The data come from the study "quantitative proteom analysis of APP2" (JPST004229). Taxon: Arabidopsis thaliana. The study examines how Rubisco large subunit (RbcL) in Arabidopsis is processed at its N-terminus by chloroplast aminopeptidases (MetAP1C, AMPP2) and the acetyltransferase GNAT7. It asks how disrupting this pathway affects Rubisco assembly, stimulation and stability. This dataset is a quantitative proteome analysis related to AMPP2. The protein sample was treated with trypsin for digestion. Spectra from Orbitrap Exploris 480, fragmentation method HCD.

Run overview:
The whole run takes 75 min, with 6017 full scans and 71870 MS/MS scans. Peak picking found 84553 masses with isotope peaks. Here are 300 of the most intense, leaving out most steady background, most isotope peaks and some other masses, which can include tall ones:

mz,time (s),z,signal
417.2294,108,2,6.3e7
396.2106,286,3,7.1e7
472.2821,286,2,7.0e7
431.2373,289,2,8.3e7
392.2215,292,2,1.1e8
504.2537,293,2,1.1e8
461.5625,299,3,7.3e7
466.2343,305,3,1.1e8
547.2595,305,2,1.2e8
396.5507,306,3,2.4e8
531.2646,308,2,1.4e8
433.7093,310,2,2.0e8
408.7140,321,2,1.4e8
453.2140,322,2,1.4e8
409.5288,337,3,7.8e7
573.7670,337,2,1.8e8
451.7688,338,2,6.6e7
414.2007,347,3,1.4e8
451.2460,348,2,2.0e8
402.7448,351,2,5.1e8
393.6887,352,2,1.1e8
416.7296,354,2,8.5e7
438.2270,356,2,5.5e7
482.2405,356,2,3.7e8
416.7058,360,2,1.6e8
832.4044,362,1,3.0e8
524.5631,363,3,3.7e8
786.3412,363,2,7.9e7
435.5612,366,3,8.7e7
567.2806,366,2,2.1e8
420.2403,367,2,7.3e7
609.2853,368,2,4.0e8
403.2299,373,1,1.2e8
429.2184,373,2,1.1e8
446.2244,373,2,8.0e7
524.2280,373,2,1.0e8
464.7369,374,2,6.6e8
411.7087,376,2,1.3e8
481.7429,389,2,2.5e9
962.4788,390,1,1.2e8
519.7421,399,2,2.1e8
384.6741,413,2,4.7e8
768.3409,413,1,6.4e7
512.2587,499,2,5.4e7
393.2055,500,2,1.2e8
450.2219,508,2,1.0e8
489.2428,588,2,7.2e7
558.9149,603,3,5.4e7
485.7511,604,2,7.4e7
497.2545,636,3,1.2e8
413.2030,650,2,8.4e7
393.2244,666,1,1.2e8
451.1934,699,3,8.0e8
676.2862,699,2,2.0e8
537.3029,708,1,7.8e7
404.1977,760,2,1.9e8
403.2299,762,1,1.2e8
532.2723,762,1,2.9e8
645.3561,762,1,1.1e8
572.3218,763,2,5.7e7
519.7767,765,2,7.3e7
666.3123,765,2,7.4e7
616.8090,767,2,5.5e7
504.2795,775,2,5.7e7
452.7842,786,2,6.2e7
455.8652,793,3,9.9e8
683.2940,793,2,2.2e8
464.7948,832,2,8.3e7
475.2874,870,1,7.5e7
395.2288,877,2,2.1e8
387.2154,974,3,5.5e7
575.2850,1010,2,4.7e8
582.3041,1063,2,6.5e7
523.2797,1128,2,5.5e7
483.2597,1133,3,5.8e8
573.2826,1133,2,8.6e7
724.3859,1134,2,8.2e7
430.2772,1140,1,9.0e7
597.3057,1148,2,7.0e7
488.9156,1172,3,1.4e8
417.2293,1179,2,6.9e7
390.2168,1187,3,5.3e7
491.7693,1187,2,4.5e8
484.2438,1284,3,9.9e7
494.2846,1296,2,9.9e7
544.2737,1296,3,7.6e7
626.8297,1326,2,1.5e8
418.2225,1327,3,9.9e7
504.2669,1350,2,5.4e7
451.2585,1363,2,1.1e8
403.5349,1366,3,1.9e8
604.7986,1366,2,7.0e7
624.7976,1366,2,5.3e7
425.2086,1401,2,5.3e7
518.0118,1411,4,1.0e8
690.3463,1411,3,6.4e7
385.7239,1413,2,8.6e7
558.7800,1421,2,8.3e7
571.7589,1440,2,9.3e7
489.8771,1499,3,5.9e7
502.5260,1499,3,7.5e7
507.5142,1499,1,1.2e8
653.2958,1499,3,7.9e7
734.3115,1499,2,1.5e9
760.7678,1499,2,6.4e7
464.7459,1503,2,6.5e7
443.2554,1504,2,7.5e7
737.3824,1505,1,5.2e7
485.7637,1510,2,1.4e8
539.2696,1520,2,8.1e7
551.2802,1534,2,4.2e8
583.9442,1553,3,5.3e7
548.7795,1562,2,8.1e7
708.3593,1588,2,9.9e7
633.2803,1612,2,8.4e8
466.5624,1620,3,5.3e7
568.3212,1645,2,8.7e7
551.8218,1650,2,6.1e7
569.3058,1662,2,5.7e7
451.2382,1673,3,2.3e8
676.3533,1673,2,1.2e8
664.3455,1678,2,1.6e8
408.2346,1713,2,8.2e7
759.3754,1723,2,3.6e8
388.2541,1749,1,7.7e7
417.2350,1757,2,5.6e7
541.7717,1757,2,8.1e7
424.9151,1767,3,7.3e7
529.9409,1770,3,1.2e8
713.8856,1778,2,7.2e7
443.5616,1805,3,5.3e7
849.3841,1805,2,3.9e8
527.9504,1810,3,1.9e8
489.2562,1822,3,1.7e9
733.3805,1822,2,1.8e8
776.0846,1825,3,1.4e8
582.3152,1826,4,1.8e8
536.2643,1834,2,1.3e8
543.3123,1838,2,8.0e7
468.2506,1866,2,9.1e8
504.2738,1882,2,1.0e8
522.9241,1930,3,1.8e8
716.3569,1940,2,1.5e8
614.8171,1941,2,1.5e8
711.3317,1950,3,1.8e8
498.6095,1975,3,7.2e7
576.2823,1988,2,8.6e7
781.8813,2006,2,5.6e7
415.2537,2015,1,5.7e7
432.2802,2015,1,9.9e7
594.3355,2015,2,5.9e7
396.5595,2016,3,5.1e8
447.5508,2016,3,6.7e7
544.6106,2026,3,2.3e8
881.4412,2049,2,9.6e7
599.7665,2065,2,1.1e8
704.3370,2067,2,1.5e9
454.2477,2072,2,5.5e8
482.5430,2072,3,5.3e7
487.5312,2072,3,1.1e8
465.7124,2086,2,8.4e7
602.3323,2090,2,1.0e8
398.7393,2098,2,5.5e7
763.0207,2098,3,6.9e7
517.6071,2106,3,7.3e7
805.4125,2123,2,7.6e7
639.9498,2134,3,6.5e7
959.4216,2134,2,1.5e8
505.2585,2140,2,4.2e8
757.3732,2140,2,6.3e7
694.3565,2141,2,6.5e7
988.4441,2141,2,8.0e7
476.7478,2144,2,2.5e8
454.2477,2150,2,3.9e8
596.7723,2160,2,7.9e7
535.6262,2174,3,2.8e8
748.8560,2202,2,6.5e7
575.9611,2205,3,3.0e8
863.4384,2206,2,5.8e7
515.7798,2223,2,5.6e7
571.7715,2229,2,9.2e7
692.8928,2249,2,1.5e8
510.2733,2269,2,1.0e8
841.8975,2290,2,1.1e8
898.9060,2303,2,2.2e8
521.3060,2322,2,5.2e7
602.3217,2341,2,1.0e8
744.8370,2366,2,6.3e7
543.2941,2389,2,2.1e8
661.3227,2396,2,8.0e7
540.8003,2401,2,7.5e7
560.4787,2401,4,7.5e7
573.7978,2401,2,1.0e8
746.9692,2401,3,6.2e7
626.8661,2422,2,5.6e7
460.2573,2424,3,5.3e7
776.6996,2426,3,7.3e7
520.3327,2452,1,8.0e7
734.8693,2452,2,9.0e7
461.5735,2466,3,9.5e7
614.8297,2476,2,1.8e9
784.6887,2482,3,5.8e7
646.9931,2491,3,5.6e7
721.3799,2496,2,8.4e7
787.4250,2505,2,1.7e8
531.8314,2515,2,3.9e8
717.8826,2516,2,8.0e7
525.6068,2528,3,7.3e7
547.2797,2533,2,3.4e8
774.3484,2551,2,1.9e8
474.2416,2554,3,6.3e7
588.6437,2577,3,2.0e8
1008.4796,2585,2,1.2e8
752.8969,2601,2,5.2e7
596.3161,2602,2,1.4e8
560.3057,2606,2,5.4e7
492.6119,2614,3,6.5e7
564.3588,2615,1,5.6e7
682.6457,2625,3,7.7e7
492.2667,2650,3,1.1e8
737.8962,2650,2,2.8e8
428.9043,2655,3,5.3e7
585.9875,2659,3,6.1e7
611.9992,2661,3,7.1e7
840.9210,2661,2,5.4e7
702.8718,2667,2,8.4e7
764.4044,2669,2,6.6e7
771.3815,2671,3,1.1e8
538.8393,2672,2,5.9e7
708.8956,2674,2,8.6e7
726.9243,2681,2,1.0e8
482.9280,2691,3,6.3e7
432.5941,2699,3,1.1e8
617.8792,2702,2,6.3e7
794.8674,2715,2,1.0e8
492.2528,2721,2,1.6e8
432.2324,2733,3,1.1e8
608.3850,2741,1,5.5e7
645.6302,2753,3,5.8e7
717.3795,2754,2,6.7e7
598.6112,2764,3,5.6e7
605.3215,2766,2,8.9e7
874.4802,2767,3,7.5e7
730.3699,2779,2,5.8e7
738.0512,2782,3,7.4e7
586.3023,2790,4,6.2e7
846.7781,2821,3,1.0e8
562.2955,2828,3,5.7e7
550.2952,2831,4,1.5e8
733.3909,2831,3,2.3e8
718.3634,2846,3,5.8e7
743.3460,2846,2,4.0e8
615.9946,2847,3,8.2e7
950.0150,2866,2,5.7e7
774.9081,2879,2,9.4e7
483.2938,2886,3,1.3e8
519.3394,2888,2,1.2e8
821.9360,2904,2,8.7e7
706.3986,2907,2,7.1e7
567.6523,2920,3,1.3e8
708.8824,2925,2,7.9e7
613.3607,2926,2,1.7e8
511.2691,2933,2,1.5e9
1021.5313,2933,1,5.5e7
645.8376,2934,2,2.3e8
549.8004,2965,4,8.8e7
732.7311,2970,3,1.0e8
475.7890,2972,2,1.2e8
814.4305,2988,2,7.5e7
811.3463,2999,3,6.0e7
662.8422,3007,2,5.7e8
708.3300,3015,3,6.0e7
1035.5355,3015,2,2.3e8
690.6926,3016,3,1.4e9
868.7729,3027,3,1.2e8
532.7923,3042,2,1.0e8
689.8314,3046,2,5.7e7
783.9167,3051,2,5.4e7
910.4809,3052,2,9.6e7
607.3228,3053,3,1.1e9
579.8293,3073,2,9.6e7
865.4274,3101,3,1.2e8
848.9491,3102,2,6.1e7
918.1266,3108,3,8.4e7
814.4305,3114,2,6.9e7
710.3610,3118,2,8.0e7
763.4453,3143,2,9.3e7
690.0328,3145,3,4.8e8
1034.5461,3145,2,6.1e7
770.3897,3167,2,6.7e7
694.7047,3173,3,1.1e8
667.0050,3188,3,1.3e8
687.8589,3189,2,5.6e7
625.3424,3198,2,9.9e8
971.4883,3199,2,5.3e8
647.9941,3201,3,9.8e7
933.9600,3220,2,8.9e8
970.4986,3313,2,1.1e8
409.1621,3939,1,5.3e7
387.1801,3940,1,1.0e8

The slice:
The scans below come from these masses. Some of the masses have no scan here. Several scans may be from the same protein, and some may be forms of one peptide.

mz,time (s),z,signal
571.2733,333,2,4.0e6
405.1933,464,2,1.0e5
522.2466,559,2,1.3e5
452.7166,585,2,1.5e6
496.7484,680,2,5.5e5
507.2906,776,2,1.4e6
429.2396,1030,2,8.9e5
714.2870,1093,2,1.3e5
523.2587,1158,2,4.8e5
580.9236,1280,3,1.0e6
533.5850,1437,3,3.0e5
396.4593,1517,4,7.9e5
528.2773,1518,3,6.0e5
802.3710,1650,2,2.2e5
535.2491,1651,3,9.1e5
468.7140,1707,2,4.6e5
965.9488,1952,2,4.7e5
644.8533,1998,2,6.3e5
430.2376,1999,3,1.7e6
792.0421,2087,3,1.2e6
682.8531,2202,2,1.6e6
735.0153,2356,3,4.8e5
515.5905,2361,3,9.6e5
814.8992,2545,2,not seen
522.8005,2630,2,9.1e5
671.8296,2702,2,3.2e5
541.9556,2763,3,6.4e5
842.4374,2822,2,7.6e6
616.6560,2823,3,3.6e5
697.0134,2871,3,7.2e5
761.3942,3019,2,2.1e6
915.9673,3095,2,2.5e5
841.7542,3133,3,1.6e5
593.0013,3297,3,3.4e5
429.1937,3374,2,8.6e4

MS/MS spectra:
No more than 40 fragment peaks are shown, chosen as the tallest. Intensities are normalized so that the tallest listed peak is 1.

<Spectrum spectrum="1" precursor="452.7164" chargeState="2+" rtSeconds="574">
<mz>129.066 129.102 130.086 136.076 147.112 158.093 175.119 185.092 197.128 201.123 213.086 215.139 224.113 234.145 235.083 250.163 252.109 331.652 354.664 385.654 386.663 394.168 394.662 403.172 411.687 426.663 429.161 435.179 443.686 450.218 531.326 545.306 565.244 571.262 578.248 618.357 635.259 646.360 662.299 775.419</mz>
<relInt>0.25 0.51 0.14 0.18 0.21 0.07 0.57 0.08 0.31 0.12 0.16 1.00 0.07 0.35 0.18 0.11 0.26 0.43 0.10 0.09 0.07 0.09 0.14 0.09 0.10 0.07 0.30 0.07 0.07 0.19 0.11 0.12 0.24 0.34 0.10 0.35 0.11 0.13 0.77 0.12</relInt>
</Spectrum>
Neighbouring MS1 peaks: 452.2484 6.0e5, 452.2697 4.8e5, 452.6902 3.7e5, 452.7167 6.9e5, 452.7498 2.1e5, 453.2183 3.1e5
Annotation: 147.11 -> y1, 234.15 -> y2, 450.22 -> y4, 565.24 -> y5, 662.30 -> y6, 331.65 -> y6^2, 129.10 -> y1-H2O, 130.09 -> y1-NH3, 215.14 -> a2, 429.16 -> int. PDTD
Candidate: EIPDTDSK (confidence 0.99)
Source protein: Calreticulin-2 (CRT2, Q38858)

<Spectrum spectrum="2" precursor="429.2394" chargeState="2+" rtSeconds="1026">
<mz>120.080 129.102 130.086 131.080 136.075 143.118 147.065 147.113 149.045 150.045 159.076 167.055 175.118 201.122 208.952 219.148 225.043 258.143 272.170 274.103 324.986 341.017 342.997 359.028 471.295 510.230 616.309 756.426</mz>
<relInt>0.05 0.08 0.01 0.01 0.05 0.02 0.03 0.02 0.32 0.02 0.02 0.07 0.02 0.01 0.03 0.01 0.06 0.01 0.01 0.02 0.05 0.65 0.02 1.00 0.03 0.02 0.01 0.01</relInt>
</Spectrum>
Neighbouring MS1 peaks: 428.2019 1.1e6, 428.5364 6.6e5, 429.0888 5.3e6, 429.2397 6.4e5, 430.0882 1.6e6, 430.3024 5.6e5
Annotation: 147.11 -> y1, 471.30 -> y4, 756.43 -> y7, 159.08 -> b2, 274.10 -> b3, 129.10 -> y1-H2O, 130.09 -> y1-NH3, 258.14 -> y2-NH3, 131.08 -> a2
Candidate: TGDLPVQK (confidence 0.90)
Source protein: 4-hydroxy-3-methylbut-2-en-1-yl diphosphate synthase (ferredoxin), chloroplastic (ISPG, F4K0E8)

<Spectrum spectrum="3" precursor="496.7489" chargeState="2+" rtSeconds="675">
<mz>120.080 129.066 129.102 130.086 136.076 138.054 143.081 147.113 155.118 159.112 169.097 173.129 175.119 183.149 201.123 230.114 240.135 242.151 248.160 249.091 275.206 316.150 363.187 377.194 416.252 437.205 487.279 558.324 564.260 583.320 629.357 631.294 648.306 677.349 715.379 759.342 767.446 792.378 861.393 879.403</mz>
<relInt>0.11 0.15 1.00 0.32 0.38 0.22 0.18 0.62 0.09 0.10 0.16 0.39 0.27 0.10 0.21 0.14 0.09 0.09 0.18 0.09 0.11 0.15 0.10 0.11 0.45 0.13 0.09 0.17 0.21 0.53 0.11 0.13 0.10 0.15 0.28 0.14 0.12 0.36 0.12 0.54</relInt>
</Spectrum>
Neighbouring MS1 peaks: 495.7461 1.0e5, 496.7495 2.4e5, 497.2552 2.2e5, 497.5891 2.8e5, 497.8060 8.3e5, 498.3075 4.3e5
Annotation: 147.11 -> y1, 363.19 -> y3, 564.26 -> y5, 677.35 -> y6, 792.38 -> y7, 879.40 -> y8, 201.12 -> b2, 316.15 -> b3, 129.10 -> y1-H2O, 130.09 -> y1-NH3, 230.11 -> y4-H2O^2, 861.39 -> y8-H2O, 173.13 -> a2
Candidate: LSDLSNSEK (confidence 0.99)
Source protein: Patellin-3 (PATL3, Q56Z59)

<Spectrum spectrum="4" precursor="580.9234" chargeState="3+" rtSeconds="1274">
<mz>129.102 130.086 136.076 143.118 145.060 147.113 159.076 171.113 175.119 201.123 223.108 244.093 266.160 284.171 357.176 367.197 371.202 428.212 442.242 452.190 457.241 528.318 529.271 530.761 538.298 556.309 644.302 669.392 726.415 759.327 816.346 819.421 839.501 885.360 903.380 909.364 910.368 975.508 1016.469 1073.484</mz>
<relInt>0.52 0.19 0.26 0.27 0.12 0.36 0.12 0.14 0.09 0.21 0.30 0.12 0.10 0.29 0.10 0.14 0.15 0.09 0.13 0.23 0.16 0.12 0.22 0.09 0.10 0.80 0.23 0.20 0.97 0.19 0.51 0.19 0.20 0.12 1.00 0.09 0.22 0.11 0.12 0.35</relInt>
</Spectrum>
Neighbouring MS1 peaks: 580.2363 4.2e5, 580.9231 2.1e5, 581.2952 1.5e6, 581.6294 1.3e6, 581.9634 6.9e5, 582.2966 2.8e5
Annotation: 147.11 -> y1, 284.17 -> y2, 357.18 -> b3, 129.10 -> y1-H2O, 130.09 -> y1-NH3, 266.16 -> y2-H2O, 428.21 -> y8-NH3^2, 201.12 -> a2, 136.08 -> imm(Y)
Candidate: VEQYM[+15.9949]DSGAVDM[+15.9949]VHK (confidence 0.60) / something unlisted (confidence 0.40)
Source protein: Berberine bridge enzyme-like 19 (At4g20830, Q9SVG4), if the peptide is right

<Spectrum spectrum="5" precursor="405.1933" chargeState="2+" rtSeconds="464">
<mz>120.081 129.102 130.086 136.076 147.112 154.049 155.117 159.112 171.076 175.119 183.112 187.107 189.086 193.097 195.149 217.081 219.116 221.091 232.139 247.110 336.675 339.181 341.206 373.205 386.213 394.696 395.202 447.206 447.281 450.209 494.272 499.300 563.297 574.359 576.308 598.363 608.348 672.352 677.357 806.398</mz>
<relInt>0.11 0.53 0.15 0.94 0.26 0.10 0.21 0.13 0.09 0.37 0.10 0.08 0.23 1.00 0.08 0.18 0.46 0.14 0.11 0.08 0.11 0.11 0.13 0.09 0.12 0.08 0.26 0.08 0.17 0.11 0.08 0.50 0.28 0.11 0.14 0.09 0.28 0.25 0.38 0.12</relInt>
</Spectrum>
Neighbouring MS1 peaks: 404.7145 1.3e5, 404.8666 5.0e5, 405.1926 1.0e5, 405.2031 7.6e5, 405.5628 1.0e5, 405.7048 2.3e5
Annotation: 175.12 -> y1, 232.14 -> y2, 395.20 -> y3, 494.27 -> y4, 136.08 -> imm(Y)
Candidate: EGEVYGR (confidence 0.98)
Source protein: Berberine bridge enzyme-like 19 (At4g20830, Q9SVG4) (or a close relative)

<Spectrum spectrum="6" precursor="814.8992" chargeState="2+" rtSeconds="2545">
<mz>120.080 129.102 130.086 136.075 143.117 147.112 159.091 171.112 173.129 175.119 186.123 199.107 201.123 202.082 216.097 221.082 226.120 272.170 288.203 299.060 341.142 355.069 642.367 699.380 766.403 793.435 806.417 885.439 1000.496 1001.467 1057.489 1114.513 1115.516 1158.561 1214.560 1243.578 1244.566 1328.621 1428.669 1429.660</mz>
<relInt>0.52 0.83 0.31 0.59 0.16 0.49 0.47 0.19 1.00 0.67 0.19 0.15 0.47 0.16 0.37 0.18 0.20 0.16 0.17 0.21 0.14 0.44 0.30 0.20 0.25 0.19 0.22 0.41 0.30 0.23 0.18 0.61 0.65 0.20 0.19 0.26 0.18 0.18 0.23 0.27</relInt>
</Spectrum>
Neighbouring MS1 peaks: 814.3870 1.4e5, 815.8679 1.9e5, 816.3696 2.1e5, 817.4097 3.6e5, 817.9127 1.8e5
Annotation: 175.12 -> y1, 288.20 -> y2, 699.38 -> y5, 885.44 -> y7, 1114.51 -> y9, 1428.67 -> y12, 201.12 -> b2, 173.13 -> a2, 120.08 -> imm(F), 136.08 -> imm(Y), 1115.52 -> y9 isotope
Candidate: TVTNVNDGEFTYLR (confidence 0.90)
Source protein: Subtilisin-like protease SBT4.1 (SBT4.1, F4IG09)

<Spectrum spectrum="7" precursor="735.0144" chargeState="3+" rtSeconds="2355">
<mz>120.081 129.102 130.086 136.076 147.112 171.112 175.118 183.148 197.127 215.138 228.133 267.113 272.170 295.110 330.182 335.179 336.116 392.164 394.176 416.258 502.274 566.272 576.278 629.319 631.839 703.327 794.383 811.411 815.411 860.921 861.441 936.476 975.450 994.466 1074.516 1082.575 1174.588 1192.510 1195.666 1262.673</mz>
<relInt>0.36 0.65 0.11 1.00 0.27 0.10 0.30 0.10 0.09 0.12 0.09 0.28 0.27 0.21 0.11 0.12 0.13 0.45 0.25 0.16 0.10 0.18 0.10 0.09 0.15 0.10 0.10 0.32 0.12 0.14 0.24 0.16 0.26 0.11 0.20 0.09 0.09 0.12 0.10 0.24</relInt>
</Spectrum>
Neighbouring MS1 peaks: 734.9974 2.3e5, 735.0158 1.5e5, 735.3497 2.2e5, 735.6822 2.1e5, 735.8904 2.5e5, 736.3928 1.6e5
Annotation: 175.12 -> y1, 416.26 -> y4, 936.48 -> y8, 1262.67 -> y11, 631.84 -> y11^2, 811.41 -> y15^2, 336.12 -> b3, 136.08 -> imm(Y)
Candidate: DGYM[+15.9949]VSSGQPTKEYIDAAVR (confidence 0.90)
Source protein: Small ribosomal subunit protein uS3z (RPS3A, Q9SIP7) (or a close relative)

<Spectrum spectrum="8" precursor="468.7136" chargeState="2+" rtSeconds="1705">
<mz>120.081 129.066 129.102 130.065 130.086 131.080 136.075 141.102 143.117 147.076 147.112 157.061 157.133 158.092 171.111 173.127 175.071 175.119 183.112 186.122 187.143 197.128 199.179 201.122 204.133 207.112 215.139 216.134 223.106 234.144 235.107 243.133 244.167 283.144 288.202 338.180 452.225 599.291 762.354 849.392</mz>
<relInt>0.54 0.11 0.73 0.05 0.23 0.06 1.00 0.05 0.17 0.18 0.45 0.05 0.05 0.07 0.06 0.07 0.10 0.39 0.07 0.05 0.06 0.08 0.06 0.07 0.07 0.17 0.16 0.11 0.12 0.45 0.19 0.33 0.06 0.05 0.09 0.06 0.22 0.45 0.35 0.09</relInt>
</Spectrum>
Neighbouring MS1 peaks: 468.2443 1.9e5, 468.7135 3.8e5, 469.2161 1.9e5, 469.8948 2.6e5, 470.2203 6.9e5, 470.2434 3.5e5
Annotation: 175.12 -> y1, 338.18 -> y2, 452.23 -> y3, 599.29 -> y4, 762.35 -> y5, 849.39 -> y6, 175.07 -> b2, 158.09 -> y1-NH3, 157.06 -> b2-H2O, 147.08 -> a2, 120.08 -> imm(F), 136.08 -> imm(Y)
Candidate: SSYFNYR (confidence 0.99)
Source protein: Berberine bridge enzyme-like 19 (At4g20830, Q9SVG4)

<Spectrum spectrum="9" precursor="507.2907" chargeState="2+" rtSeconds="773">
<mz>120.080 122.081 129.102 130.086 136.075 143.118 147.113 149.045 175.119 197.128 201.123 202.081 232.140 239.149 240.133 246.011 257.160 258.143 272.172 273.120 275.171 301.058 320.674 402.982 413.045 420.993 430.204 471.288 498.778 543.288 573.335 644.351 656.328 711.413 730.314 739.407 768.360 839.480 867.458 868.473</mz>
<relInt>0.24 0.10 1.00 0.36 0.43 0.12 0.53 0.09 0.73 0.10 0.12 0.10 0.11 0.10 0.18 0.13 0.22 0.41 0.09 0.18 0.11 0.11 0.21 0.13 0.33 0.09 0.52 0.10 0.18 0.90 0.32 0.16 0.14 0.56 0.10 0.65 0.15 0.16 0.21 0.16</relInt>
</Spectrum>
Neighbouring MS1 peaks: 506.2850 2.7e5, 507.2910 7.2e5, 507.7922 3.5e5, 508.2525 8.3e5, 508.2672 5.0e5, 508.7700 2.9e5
Compared with scan 2, the neutral mass is about 156.10 Da heavier. Recurring here: scan 2's y1 and y4. Moved by the same mass: scan 2's b3 to 430.20 (b4 here).
Annotation: 147.11 -> y1, 275.17 -> y2, 471.29 -> y4, 430.20 -> b4, 543.29 -> b5, 320.67 -> b6^2, 739.41 -> b7, 867.46 -> b8, 129.10 -> y1-H2O, 130.09 -> y1-NH3, 257.16 -> y2-H2O, 258.14 -> y2-NH3, 711.41 -> a7, 498.78 -> precursor-NH3^2
Candidate: RTGDLPVQK (confidence 0.99)
Source protein: 4-hydroxy-3-methylbut-2-en-1-yl diphosphate synthase (ferredoxin), chloroplastic (ISPG, F4K0E8)

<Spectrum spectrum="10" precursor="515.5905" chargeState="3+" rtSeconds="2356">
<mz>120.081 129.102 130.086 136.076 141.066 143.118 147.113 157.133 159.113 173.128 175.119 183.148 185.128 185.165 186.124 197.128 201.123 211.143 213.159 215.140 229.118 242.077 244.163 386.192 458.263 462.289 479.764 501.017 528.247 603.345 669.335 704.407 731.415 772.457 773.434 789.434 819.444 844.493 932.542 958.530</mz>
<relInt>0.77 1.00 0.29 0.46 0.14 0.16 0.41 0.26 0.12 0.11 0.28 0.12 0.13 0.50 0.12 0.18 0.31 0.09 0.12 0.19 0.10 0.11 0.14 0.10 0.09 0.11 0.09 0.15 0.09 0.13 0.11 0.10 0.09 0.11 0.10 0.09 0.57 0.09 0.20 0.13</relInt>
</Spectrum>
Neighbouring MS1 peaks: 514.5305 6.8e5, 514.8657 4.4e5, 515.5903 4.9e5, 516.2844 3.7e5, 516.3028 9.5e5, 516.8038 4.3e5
Annotation: 147.11 -> y1, 528.25 -> y4, 386.19 -> b6^2, 129.10 -> y1-H2O, 130.09 -> y1-NH3, 120.08 -> imm(F), 136.08 -> imm(Y)
Candidate: KLDYHNFVFSM[+15.9949]K (confidence 0.90)
Source protein: 4-hydroxy-3-methylbut-2-en-1-yl diphosphate synthase (ferredoxin), chloroplastic (ISPG, F4K0E8)

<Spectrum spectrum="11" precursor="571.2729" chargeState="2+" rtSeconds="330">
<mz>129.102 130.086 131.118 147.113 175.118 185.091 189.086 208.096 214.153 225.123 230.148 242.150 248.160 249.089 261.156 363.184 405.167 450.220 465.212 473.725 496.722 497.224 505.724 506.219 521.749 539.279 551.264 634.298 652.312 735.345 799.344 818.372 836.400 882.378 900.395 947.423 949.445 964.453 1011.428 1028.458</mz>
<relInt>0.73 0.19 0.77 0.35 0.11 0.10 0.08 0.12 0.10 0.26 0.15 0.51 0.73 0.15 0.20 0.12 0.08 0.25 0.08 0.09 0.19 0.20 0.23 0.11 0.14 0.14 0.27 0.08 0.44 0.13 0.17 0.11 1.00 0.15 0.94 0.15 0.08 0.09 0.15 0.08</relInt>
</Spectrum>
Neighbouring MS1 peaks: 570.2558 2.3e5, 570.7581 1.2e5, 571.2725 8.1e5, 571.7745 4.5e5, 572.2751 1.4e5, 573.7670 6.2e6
Annotation: 147.11 -> y1, 248.16 -> y2, 363.18 -> y3, 450.22 -> y4, 551.26 -> y5, 652.31 -> y6, 799.34 -> y7, 900.40 -> y8, 1028.46 -> y9, 242.15 -> b2, 129.10 -> y1-H2O, 130.09 -> y1-NH3, 230.15 -> y2-H2O, 634.30 -> y6-H2O, 735.35 -> y7-CH4SO, 836.40 -> y8-CH4SO, 882.38 -> y8-H2O, 964.45 -> y9-CH4SO, 1011.43 -> y9-NH3, 505.72 -> y9-H2O^2, 506.22 -> y9-NH3^2, 225.12 -> b2-NH3, 214.15 -> a2, 189.09 -> int. TS, 249.09 -> int. TM[+15.9949]
Candidate: IQTM[+15.9949]TTSDTK (confidence 0.99)
Source protein: 4-hydroxy-3-methylbut-2-en-1-yl diphosphate synthase (ferredoxin), chloroplastic (ISPG, F4K0E8)

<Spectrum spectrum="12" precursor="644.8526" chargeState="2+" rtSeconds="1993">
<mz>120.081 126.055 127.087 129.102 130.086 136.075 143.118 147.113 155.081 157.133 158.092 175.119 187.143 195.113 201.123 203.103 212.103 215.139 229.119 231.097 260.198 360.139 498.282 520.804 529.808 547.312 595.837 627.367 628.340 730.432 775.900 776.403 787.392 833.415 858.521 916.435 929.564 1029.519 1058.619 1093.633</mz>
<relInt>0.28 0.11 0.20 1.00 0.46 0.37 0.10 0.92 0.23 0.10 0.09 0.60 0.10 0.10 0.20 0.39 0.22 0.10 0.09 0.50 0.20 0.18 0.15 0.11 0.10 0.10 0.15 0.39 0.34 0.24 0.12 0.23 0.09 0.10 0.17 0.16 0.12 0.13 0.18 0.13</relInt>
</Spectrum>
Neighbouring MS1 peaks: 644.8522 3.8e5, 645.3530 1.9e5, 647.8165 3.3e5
Annotation: 147.11 -> y1, 260.20 -> y2, 730.43 -> y6, 858.52 -> y7, 929.56 -> y8, 1058.62 -> y9, 529.81 -> y9^2, 231.10 -> b2, 360.14 -> b3, 787.39 -> b7, 916.44 -> b8, 1029.52 -> b9, 129.10 -> y1-H2O, 130.09 -> y1-NH3, 520.80 -> y9-H2O^2, 203.10 -> a2, 201.12 -> int. VE-CO, 229.12 -> int. VE
Candidate: TEEAKVEELIK (confidence 0.99)
Source protein: T-complex protein 1 subunit theta (CCT8, Q94K05)

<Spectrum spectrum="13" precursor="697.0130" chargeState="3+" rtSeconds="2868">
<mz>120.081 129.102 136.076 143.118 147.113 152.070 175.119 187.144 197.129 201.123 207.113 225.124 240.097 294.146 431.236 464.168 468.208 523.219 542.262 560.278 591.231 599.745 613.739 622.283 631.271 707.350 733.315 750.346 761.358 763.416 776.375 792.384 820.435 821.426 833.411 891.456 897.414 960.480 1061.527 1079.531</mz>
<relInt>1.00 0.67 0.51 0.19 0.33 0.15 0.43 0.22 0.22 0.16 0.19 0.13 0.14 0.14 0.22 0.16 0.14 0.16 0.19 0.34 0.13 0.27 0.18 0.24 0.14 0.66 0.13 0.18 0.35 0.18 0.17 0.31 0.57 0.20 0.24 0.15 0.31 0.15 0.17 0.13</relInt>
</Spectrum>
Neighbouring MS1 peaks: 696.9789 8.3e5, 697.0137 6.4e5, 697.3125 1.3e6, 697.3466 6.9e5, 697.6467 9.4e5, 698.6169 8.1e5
Annotation: 147.11 -> y1, 294.15 -> y2, 523.22 -> y4, 622.28 -> y5, 750.35 -> y6, 897.41 -> y7, 792.38 -> b8, 891.46 -> b9, 1079.53 -> b11, 129.10 -> y1-H2O, 733.32 -> y6-NH3, 833.41 -> y7-CH4SO, 960.48 -> b10-H2O, 1061.53 -> b11-H2O, 120.08 -> imm(F)
Candidate: KLDFSSGGVSTIFQVNDM[+15.9949]K (confidence 0.99)
Source protein: Patellin-3 (PATL3, Q56Z59)

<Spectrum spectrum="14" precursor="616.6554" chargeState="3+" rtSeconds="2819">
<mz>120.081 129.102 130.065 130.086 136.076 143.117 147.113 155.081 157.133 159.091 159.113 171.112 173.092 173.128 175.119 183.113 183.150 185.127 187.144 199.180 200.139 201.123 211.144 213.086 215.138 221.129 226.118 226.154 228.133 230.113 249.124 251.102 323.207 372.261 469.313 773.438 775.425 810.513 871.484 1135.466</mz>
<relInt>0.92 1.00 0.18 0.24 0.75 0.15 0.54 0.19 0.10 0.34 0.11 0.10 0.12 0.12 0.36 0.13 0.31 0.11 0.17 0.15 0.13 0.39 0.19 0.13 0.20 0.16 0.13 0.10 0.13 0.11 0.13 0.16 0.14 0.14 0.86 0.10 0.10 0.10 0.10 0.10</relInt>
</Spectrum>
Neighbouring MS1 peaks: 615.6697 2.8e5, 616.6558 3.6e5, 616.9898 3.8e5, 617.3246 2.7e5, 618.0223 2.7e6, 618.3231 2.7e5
Annotation: 147.11 -> y1, 372.26 -> y3, 469.31 -> y4, 810.51 -> y7, 230.11 -> b2, 129.10 -> y1-H2O, 130.09 -> y1-NH3, 213.09 -> b2-NH3, 1135.47 -> b10-H2O, 323.21 -> int. PPK, 136.08 -> imm(Y), 159.09 -> imm(W)
Candidate: QTGSLYSDWDLLPPKK (confidence 0.90)
Source protein: Calreticulin-2 (CRT2, Q38858)

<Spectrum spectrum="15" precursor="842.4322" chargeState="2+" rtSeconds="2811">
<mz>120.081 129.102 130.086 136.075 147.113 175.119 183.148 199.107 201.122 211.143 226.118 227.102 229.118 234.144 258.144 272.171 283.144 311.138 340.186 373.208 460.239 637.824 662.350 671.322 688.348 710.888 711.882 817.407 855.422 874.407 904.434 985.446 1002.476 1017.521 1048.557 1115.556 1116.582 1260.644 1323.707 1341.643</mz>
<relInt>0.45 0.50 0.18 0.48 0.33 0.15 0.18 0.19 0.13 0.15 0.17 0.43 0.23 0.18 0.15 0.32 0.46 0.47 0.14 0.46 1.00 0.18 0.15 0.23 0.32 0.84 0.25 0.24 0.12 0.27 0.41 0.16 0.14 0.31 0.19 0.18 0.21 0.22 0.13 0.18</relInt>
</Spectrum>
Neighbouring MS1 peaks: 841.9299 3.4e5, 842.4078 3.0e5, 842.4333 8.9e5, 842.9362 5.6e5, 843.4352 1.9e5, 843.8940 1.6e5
Annotation: 147.11 -> y1, 460.24 -> y4, 817.41 -> y9, 904.43 -> y10, 1017.52 -> y11, 1116.58 -> y12, 1260.64 -> y14, 311.14 -> b2, 129.10 -> y1-H2O, 130.09 -> y1-NH3, 258.14 -> y2-H2O, 283.14 -> a2, 201.12 -> int. LS, 120.08 -> imm(F), 136.08 -> imm(Y)
Candidate: YFIGSVLSGGGSVPSEK (confidence 0.98)
Source protein: Glycosyl hydrolase family protein (BGLC1, A0A1P8BG25)

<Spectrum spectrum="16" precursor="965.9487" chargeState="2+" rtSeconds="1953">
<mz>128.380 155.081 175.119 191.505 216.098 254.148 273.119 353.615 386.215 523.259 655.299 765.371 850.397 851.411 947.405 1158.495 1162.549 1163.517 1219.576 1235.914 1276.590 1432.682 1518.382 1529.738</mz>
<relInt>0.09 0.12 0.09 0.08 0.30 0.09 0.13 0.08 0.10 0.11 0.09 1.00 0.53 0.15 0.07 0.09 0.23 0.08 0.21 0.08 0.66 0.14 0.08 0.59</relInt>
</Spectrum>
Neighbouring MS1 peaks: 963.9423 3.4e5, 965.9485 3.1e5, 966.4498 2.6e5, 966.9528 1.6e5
Annotation: 175.12 -> y1, 523.26 -> y4, 850.40 -> y7, 1162.55 -> y10, 1219.58 -> y11, 1276.59 -> y12, 1432.68 -> y14, 1529.74 -> y15, 765.37 -> y15^2, 216.10 -> b2, 273.12 -> b3, 655.30 -> b7, 155.08 -> int. PG, 254.15 -> int. PGV
Candidate: SQGEPGVGGPTNPTESFNR (confidence 0.99)
Source protein: Eukaryotic translation initiation factor 4G (AXX17_At3g54630, A0A178VEU8)

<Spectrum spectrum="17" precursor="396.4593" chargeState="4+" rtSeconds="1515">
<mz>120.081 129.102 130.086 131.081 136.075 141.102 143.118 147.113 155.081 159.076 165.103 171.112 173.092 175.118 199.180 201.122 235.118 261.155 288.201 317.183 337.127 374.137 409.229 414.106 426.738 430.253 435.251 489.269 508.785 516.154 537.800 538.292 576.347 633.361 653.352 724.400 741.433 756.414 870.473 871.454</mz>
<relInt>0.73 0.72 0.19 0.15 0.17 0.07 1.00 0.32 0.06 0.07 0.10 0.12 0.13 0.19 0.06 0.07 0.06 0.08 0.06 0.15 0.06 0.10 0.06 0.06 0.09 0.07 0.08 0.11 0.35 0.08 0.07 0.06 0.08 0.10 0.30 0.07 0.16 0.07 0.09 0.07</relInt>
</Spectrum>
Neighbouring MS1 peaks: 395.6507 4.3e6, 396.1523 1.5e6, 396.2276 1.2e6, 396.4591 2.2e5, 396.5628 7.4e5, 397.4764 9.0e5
Annotation: 175.12 -> y1, 409.23 -> y3, 653.35 -> y5, 261.16 -> y6^3, 426.74 -> y7^2, 155.08 -> b2-CH4SO, 120.08 -> imm(F)
Candidate: M[+15.9949]AEVAVNAKPFPHR (confidence 0.90)
Source protein: Berberine bridge enzyme-like 19 (At4g20830, Q9SVG4)

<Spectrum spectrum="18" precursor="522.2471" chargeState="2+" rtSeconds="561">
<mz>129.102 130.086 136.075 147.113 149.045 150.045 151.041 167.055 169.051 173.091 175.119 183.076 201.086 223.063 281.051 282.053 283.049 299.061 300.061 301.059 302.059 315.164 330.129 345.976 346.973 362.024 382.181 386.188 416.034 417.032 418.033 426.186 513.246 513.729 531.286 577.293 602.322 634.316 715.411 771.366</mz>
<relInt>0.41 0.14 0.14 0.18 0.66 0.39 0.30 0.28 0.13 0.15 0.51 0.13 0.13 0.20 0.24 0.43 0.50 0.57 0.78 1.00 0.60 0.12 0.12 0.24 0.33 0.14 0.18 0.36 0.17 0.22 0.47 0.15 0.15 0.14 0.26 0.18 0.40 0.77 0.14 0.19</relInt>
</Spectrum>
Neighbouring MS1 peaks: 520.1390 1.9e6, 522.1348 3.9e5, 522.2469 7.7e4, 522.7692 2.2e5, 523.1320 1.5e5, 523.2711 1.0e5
Annotation: 175.12 -> y1, 577.29 -> y5, 634.32 -> y6, 771.37 -> y7, 386.19 -> y7^2, 426.19 -> b9-H2O^2, 513.25 -> precursor-H2O^2, 513.73 -> precursor-NH3^2
Candidate: GTNHGSLSDR (confidence 0.85) / something unlisted (confidence 0.15)
Source protein: 4-hydroxy-3-methylbut-2-en-1-yl diphosphate synthase (ferredoxin), chloroplastic (ISPG, F4K0E8)

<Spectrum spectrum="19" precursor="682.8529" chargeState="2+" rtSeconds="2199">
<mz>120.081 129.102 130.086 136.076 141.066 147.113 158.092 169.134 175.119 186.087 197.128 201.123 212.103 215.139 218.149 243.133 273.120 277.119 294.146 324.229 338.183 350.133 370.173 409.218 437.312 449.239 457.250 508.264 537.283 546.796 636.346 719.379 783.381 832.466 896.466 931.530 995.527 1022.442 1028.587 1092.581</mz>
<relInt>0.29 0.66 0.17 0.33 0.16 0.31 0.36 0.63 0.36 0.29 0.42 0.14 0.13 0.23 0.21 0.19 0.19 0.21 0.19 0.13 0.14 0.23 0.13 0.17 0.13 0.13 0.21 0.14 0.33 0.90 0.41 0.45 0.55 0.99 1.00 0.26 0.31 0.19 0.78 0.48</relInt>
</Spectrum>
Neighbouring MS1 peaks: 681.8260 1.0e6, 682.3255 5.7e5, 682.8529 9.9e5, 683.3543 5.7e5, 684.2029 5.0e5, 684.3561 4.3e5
Annotation: 175.12 -> y1, 338.18 -> y2, 409.22 -> y3, 537.28 -> y4, 636.35 -> y5, 783.38 -> y6, 896.47 -> y7, 995.53 -> y8, 1092.58 -> y9, 546.80 -> y9^2, 273.12 -> b3, 370.17 -> b4, 158.09 -> y1-NH3, 719.38 -> y6-CH4SO, 832.47 -> y7-CH4SO, 931.53 -> y8-CH4SO, 1028.59 -> y9-CH4SO, 141.07 -> b2-H2O, 169.13 -> int. PV-CO, 197.13 -> int. PV, 212.10 -> int. NP, 457.25 -> int. PVIM[+15.9949], 136.08 -> imm(Y)
Candidate: ASNPVIM[+15.9949]VQAYR (confidence 0.99)
Source protein: 4-hydroxy-3-methylbut-2-en-1-yl diphosphate synthase (ferredoxin), chloroplastic (ISPG, F4K0E8)

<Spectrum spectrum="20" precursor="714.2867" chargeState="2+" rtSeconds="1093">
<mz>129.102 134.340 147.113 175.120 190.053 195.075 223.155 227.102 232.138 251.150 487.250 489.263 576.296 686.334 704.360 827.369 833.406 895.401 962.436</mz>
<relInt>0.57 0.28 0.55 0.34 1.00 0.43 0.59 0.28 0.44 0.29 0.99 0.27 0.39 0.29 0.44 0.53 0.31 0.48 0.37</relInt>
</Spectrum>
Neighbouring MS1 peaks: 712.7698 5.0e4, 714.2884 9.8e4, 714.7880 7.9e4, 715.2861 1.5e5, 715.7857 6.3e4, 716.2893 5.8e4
Annotation: 147.11 -> y1, 489.26 -> y5, 576.30 -> y6, 704.36 -> y8, 833.41 -> y9, 962.44 -> y10, 190.05 -> b1, 129.10 -> y1-H2O, 686.33 -> y8-H2O
Candidate: [+42.0106]-M[+15.9949]EM[+15.9949]EEGASGVGEK (confidence 0.99)
Source protein: Inositol hexakisphosphate and diphosphoinositol-pentakisphosphate kinase VIP1 (VIP1, F4J8C6)

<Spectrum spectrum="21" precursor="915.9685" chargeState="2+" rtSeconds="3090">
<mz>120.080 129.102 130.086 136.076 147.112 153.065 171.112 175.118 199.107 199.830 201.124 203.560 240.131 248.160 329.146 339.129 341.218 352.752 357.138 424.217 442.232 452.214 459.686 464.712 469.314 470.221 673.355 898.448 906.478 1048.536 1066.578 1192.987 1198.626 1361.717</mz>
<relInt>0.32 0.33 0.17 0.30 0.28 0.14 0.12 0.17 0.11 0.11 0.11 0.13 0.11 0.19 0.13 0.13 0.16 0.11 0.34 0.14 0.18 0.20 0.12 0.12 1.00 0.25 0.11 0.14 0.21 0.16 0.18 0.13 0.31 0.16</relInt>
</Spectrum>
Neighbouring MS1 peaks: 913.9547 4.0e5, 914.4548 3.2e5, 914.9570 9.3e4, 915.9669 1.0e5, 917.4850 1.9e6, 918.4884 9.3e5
Annotation: 147.11 -> y1, 469.31 -> y4, 1198.63 -> y10, 1361.72 -> y11, 357.14 -> b4, 470.22 -> b5, 129.10 -> y1-H2O, 130.09 -> y1-NH3, 339.13 -> b4-H2O, 452.21 -> b5-H2O, 329.15 -> a4, 201.12 -> int. SL, 136.08 -> imm(Y)
Candidate: [-17.0265]-QTGSLYSDWDLLPPKK (confidence 0.90)
Source protein: Calreticulin-2 (CRT2, Q38858)

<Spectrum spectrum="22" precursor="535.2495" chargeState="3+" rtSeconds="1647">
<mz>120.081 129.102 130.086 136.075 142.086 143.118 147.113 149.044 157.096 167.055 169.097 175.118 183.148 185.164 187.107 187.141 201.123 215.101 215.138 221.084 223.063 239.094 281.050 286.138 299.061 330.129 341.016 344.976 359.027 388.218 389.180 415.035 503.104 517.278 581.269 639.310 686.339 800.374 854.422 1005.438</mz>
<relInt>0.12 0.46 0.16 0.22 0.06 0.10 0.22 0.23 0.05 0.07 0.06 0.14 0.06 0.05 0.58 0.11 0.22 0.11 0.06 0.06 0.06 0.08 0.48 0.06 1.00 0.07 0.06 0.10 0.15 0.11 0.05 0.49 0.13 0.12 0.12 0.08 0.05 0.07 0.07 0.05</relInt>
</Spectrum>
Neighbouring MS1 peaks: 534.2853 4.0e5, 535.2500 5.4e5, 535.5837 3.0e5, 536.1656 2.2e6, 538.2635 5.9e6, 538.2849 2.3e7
Annotation: 147.11 -> y1, 639.31 -> y6, 1005.44 -> y9, 581.27 -> y11^2, 215.10 -> b2, 330.13 -> b3, 129.10 -> y1-H2O, 130.09 -> y1-NH3, 187.11 -> a2, 286.14 -> int. DIG, 136.08 -> imm(Y)
Candidate: DVDIGVNDHGANSYK (confidence 0.90)
Source protein: Berberine bridge enzyme-like 19 (At4g20830, Q9SVG4)

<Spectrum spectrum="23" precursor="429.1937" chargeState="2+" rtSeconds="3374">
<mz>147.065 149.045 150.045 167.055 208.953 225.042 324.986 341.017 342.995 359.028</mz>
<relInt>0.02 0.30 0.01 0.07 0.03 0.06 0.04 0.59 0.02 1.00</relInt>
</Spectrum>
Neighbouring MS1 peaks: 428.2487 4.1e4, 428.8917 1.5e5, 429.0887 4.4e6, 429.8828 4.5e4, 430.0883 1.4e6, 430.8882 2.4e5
Annotation: no ion series assigned
Candidate: no confident match

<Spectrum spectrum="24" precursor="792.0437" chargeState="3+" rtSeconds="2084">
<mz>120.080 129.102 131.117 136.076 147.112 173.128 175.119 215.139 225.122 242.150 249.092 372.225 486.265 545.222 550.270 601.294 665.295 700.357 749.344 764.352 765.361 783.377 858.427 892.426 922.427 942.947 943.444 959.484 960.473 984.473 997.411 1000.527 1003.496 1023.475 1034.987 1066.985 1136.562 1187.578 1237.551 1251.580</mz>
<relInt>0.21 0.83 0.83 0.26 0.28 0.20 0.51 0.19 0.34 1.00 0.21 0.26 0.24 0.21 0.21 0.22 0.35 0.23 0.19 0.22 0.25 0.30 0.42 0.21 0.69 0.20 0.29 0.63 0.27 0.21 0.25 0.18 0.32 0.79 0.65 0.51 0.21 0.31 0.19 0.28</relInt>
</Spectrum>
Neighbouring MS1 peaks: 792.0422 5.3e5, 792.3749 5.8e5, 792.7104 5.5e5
Annotation: 175.12 -> y1, 550.27 -> y4, 665.30 -> y5, 764.35 -> y6, 922.43 -> y8, 1023.48 -> y9, 1136.56 -> y10, 1251.58 -> y11, 892.43 -> y16^2, 942.95 -> y17^2, 1066.99 -> y19^2, 242.15 -> b2, 486.27 -> y4-CH4SO, 601.29 -> y5-CH4SO, 858.43 -> y8-CH4SO, 959.48 -> y9-CH4SO, 1034.99 -> y19-CH4SO^2, 225.12 -> b2-NH3, 943.44 -> y17^2 isotope
Candidate: IQTM[+15.9949]TTSDTKDITGTVDEVM[+15.9949]R (confidence 0.99)
Source protein: 4-hydroxy-3-methylbut-2-en-1-yl diphosphate synthase (ferredoxin), chloroplastic (ISPG, F4K0E8)

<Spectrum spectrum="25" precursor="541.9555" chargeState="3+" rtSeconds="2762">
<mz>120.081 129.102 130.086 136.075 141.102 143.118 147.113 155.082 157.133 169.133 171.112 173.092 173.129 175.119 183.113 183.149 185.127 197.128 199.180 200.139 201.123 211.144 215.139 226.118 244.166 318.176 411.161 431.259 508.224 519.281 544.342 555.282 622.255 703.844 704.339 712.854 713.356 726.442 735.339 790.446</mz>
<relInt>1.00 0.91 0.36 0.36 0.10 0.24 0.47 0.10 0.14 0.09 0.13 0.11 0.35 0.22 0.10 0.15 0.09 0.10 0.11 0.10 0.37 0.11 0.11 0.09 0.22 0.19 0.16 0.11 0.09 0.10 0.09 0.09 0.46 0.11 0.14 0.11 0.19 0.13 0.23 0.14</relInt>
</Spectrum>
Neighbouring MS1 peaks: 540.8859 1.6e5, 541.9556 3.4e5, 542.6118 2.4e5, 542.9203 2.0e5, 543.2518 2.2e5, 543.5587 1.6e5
Annotation: 147.11 -> y1, 318.18 -> y3, 431.26 -> y4, 544.34 -> y5, 790.45 -> y7, 411.16 -> b4, 622.26 -> b6, 735.34 -> b7, 129.10 -> y1-H2O, 130.09 -> y1-NH3
Candidate: GHTDPNIVVM[+15.9949]LIGNK (confidence 0.99)
Source protein: Ras-related protein RABA1a (RABA1A, P28185)

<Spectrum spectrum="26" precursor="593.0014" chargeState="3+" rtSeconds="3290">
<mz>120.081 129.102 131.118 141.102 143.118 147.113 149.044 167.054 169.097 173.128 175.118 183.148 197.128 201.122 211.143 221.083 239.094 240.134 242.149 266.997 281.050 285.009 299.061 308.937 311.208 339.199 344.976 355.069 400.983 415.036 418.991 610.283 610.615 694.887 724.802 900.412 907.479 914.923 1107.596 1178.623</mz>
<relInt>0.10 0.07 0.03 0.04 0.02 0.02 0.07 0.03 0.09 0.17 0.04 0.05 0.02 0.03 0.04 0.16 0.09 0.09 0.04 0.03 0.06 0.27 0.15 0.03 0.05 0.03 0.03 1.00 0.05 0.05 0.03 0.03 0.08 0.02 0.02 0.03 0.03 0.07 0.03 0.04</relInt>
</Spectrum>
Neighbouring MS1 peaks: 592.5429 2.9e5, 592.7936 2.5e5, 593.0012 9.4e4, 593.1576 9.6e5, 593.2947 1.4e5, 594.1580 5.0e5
Annotation: 147.11 -> y1, 907.48 -> y7, 1107.60 -> y9, 1178.62 -> y10, 694.89 -> y12^2, 242.15 -> b2, 129.10 -> y1-H2O, 120.08 -> imm(F)
Candidate: LQFPIASIFLDEQKK (confidence 0.90)
Source protein: Subtilisin-like protease SBT4.1 (SBT4.1, F4IG09)

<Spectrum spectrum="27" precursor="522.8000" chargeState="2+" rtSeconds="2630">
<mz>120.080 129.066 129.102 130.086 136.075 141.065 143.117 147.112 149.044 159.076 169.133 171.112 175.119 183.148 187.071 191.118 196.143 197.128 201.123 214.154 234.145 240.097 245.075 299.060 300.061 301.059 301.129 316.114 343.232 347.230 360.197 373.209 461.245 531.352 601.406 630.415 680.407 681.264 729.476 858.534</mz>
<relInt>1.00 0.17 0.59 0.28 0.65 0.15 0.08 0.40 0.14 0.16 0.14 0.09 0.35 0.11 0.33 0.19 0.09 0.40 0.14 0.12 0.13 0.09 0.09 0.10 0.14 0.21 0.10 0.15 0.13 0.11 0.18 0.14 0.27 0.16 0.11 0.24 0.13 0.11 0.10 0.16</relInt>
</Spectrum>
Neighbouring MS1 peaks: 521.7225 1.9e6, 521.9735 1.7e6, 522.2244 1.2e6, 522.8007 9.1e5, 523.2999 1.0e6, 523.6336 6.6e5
Annotation: 147.11 -> y1, 234.15 -> y2, 347.23 -> y3, 531.35 -> y5, 630.42 -> y6, 729.48 -> y7, 858.53 -> y8, 187.07 -> b2, 316.11 -> b3, 129.10 -> y1-H2O, 130.09 -> y1-NH3, 159.08 -> a2
Candidate: ADEVVALLSK (confidence 0.99)
Source protein: Berberine bridge enzyme-like 19 (At4g20830, Q9SVG4)

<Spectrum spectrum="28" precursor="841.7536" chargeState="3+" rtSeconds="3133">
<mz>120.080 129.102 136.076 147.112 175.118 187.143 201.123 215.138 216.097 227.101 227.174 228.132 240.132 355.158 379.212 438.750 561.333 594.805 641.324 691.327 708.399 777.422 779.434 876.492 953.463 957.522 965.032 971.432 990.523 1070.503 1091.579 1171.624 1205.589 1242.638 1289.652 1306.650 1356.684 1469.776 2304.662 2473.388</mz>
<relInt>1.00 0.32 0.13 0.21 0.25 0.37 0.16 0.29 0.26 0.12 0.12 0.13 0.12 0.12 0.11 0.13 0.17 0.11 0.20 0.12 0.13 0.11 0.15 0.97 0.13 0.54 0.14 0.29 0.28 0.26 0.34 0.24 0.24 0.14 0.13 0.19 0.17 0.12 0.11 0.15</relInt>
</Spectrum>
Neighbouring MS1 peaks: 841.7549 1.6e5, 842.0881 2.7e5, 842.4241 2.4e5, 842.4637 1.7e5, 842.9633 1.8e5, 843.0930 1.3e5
Annotation: 175.12 -> y1, 561.33 -> y5, 708.40 -> y6, 779.43 -> y7, 876.49 -> y8, 438.75 -> y8^2, 990.52 -> y9, 1091.58 -> y10, 1306.65 -> y12, 641.32 -> b6, 971.43 -> b9, 1070.50 -> b10, 1289.65 -> y12-NH3, 187.14 -> int. IT-CO, 215.14 -> int. IT, 216.10 -> int. QS, 120.08 -> imm(F)
Candidate: SPQSQITDNVFSQTNPAFSSVLR (confidence 0.98)
Source protein: Berberine bridge enzyme-like 19 (At4g20830, Q9SVG4)

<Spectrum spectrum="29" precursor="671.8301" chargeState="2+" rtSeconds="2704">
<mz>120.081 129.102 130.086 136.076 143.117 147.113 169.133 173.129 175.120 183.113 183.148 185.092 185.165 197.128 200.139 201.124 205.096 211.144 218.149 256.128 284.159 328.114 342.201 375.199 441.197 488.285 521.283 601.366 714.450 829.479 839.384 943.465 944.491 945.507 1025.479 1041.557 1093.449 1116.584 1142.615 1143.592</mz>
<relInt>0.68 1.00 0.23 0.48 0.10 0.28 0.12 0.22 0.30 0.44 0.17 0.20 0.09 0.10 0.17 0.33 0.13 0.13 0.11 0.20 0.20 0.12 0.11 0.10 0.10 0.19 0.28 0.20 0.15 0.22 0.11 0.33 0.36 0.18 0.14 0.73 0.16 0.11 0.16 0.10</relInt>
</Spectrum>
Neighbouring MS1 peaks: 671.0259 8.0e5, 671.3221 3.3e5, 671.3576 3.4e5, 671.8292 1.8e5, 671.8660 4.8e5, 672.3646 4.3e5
Annotation: 147.11 -> y1, 218.15 -> y2, 839.38 -> y7, 1025.48 -> y9, 205.10 -> b2, 129.10 -> y1-H2O, 130.09 -> y1-NH3, 200.14 -> y2-H2O, 201.12 -> y2-NH3, 120.08 -> imm(F), 136.08 -> imm(Y)
Candidate: FGLSVDYVEDAK (confidence 0.90)
Source protein: Berberine bridge enzyme-like 19 (At4g20830, Q9SVG4)
Apparently also in the isolation window: VTTPDDLLLAER (2+), giving 175.12 -> y1, 375.20 -> y3, 488.29 -> y4, 601.37 -> y5, 714.45 -> y6, 829.48 -> y7, 1041.56 -> y9

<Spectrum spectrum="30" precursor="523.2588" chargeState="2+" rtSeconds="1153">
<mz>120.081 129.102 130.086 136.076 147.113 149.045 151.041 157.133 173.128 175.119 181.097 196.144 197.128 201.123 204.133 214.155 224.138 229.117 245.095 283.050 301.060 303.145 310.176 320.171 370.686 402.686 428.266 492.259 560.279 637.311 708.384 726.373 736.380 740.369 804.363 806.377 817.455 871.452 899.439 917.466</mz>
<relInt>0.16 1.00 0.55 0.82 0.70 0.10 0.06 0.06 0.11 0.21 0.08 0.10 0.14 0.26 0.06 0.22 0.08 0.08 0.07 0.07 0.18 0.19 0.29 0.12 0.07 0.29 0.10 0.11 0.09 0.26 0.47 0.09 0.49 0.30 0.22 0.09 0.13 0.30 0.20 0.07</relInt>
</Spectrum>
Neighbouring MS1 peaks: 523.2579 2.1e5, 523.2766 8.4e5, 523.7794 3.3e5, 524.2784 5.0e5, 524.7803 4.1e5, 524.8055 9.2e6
Annotation: 175.12 -> y1, 560.28 -> y5, 804.36 -> y7, 402.69 -> y7^2, 740.37 -> y7-CH4SO, 370.69 -> y7-CH4SO^2, 899.44 -> y8-H2O, 224.14 -> b2-H2O, 214.16 -> a2
Candidate: QLPM[+15.9949]NVGDR (confidence 0.99)
Source protein: Glycosyl hydrolase family protein (BGLC1, A0A1P8BG25)

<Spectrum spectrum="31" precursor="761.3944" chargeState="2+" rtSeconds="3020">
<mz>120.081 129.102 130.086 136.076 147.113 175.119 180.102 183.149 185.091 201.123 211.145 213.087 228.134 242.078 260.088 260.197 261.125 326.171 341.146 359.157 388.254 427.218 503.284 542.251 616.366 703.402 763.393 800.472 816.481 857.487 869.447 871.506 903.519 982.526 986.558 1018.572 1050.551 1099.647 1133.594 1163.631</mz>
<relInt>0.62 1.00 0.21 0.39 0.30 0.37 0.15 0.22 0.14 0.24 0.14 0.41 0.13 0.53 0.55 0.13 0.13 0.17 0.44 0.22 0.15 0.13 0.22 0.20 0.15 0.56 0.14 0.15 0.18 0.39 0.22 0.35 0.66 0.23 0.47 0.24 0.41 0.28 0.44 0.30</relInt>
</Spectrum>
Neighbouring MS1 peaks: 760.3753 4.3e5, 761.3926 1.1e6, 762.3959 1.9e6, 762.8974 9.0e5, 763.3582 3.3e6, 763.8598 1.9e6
Annotation: 147.11 -> y1, 260.20 -> y2, 388.25 -> y3, 503.28 -> y4, 616.37 -> y5, 703.40 -> y6, 816.48 -> y7, 903.52 -> y8, 1050.55 -> y9, 1163.63 -> y10, 260.09 -> b3, 359.16 -> b4, 129.10 -> y1-H2O, 130.09 -> y1-NH3, 986.56 -> y9-CH4SO, 242.08 -> b3-H2O, 341.15 -> b4-H2O, 201.12 -> int. SI, 261.13 -> int. LM[+15.9949]
Candidate: DGSVLM[+15.9949]SISLDQLK (confidence 0.99)
Source protein: 4-hydroxy-3-methylbut-2-en-1-yl diphosphate synthase (ferredoxin), chloroplastic (ISPG, F4K0E8)

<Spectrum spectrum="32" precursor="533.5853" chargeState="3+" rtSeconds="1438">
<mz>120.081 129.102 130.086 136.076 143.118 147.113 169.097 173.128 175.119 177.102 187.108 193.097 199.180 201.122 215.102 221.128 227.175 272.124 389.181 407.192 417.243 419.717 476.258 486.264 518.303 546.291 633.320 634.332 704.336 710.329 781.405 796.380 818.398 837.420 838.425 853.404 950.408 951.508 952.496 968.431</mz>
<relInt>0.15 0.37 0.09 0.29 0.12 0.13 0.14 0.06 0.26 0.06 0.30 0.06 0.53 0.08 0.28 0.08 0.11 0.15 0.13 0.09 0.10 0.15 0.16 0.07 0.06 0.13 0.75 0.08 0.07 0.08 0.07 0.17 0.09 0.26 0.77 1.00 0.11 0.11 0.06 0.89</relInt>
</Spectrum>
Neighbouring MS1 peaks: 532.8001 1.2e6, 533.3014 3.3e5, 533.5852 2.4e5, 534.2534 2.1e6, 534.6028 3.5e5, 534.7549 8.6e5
Annotation: 175.12 -> y1, 201.12 -> b2, 486.26 -> b5, 173.13 -> a2
Candidate: LSGDINEEVDTHNR (confidence 0.60) / something unlisted (confidence 0.40)
Source protein: Bet1-like SNARE 1-1 (BET11, Q9M2J9), if the peptide is right

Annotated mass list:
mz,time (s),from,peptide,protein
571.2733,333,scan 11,IQTM[+15.9949]TTSDTK,ISPG
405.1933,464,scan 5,EGEVYGR,At4g20830 (or a close relative)
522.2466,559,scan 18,GTNHGSLSDR,ISPG
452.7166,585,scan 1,EIPDTDSK,CRT2
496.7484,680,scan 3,LSDLSNSEK,PATL3
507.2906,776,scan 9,RTGDLPVQK,ISPG
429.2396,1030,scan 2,TGDLPVQK,ISPG
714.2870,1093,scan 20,[+42.0106]-M[+15.9949]EM[+15.9949]EEGASGVGEK,VIP1
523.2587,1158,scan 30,QLPM[+15.9949]NVGDR,BGLC1
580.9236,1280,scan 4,VEQYM[+15.9949]DSGAVDM[+15.9949]VHK (uncertain),"At4g20830, if the peptide is right"
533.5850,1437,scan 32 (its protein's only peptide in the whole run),LSGDINEEVDTHNR (uncertain),"BET11, if the peptide is right (rests on one peptide)"
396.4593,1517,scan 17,M[+15.9949]AEVAVNAKPFPHR,At4g20830
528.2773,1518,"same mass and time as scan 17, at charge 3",M[+15.9949]AEVAVNAKPFPHR,At4g20830
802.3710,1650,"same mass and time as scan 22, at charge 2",DVDIGVNDHGANSYK,At4g20830
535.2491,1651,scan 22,DVDIGVNDHGANSYK,At4g20830
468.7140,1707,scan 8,SSYFNYR,At4g20830
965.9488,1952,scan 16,SQGEPGVGGPTNPTESFNR,Eukaryotic translation initiation factor 4G (A0A178VEU8)
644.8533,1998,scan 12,TEEAKVEELIK,CCT8
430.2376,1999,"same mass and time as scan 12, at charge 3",TEEAKVEELIK,CCT8
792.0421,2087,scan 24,IQTM[+15.9949]TTSDTKDITGTVDEVM[+15.9949]R,ISPG
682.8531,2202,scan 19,ASNPVIM[+15.9949]VQAYR,ISPG
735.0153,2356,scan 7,DGYM[+15.9949]VSSGQPTKEYIDAAVR,RPS3A (or a close relative)
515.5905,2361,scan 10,KLDYHNFVFSM[+15.9949]K,ISPG
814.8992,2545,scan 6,TVTNVNDGEFTYLR,SBT4.1
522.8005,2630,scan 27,ADEVVALLSK,At4g20830
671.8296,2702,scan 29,FGLSVDYVEDAK,At4g20830
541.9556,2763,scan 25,GHTDPNIVVM[+15.9949]LIGNK,RABA1A
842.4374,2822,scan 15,YFIGSVLSGGGSVPSEK,BGLC1
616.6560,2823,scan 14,QTGSLYSDWDLLPPKK,CRT2
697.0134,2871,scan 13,KLDFSSGGVSTIFQVNDM[+15.9949]K,PATL3
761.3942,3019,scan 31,DGSVLM[+15.9949]SISLDQLK,ISPG
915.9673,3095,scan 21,[-17.0265]-QTGSLYSDWDLLPPKK,CRT2
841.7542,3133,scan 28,SPQSQITDNVFSQTNPAFSSVLR,At4g20830
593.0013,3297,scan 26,LQFPIASIFLDEQKK,SBT4.1
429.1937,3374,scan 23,unlabelled,-

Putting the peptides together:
- Scans 1, 14 and 21: 2 peptides of Calreticulin-2 (CRT2, Q38858). These scans cover residues 195-210 and 245-252 of its 424 residues.
- Scans 2, 9, 10, 11, 18, 19, 24 and 31: 8 peptides of 4-hydroxy-3-methylbut-2-en-1-yl diphosphate synthase (ferredoxin), chloroplastic (ISPG, F4K0E8). These scans cover residues 105-125, 236-245, 270-293, 389-397 and 411-424 of its 741 residues.
- Scans 3 and 13: 2 peptides of Patellin-3 (PATL3, Q56Z59). These scans cover residues 116-124 and 266-284 of its 490 residues.
- Scans 5, 8, 17, 22, 27, 28 and 29: 7 peptides of Berberine bridge enzyme-like 19 (At4g20830, Q9SVG4). These scans cover residues 49-71, 203-214, 321-330, 419-432 and 476-504 of its 570 residues. 1 of the peptides could also come from a close relative. Scan 4 may belong here too.
- Scans 6 and 26: 2 peptides of Subtilisin-like protease SBT4.1 (SBT4.1, F4IG09). These scans cover residues 442-456 and 679-692 of its 775 residues.
- Scans 15 and 30: 2 peptides of Glycosyl hydrolase family protein (BGLC1, A0A1P8BG25). These scans cover residues 147-163 and 675-683 of its 702 residues.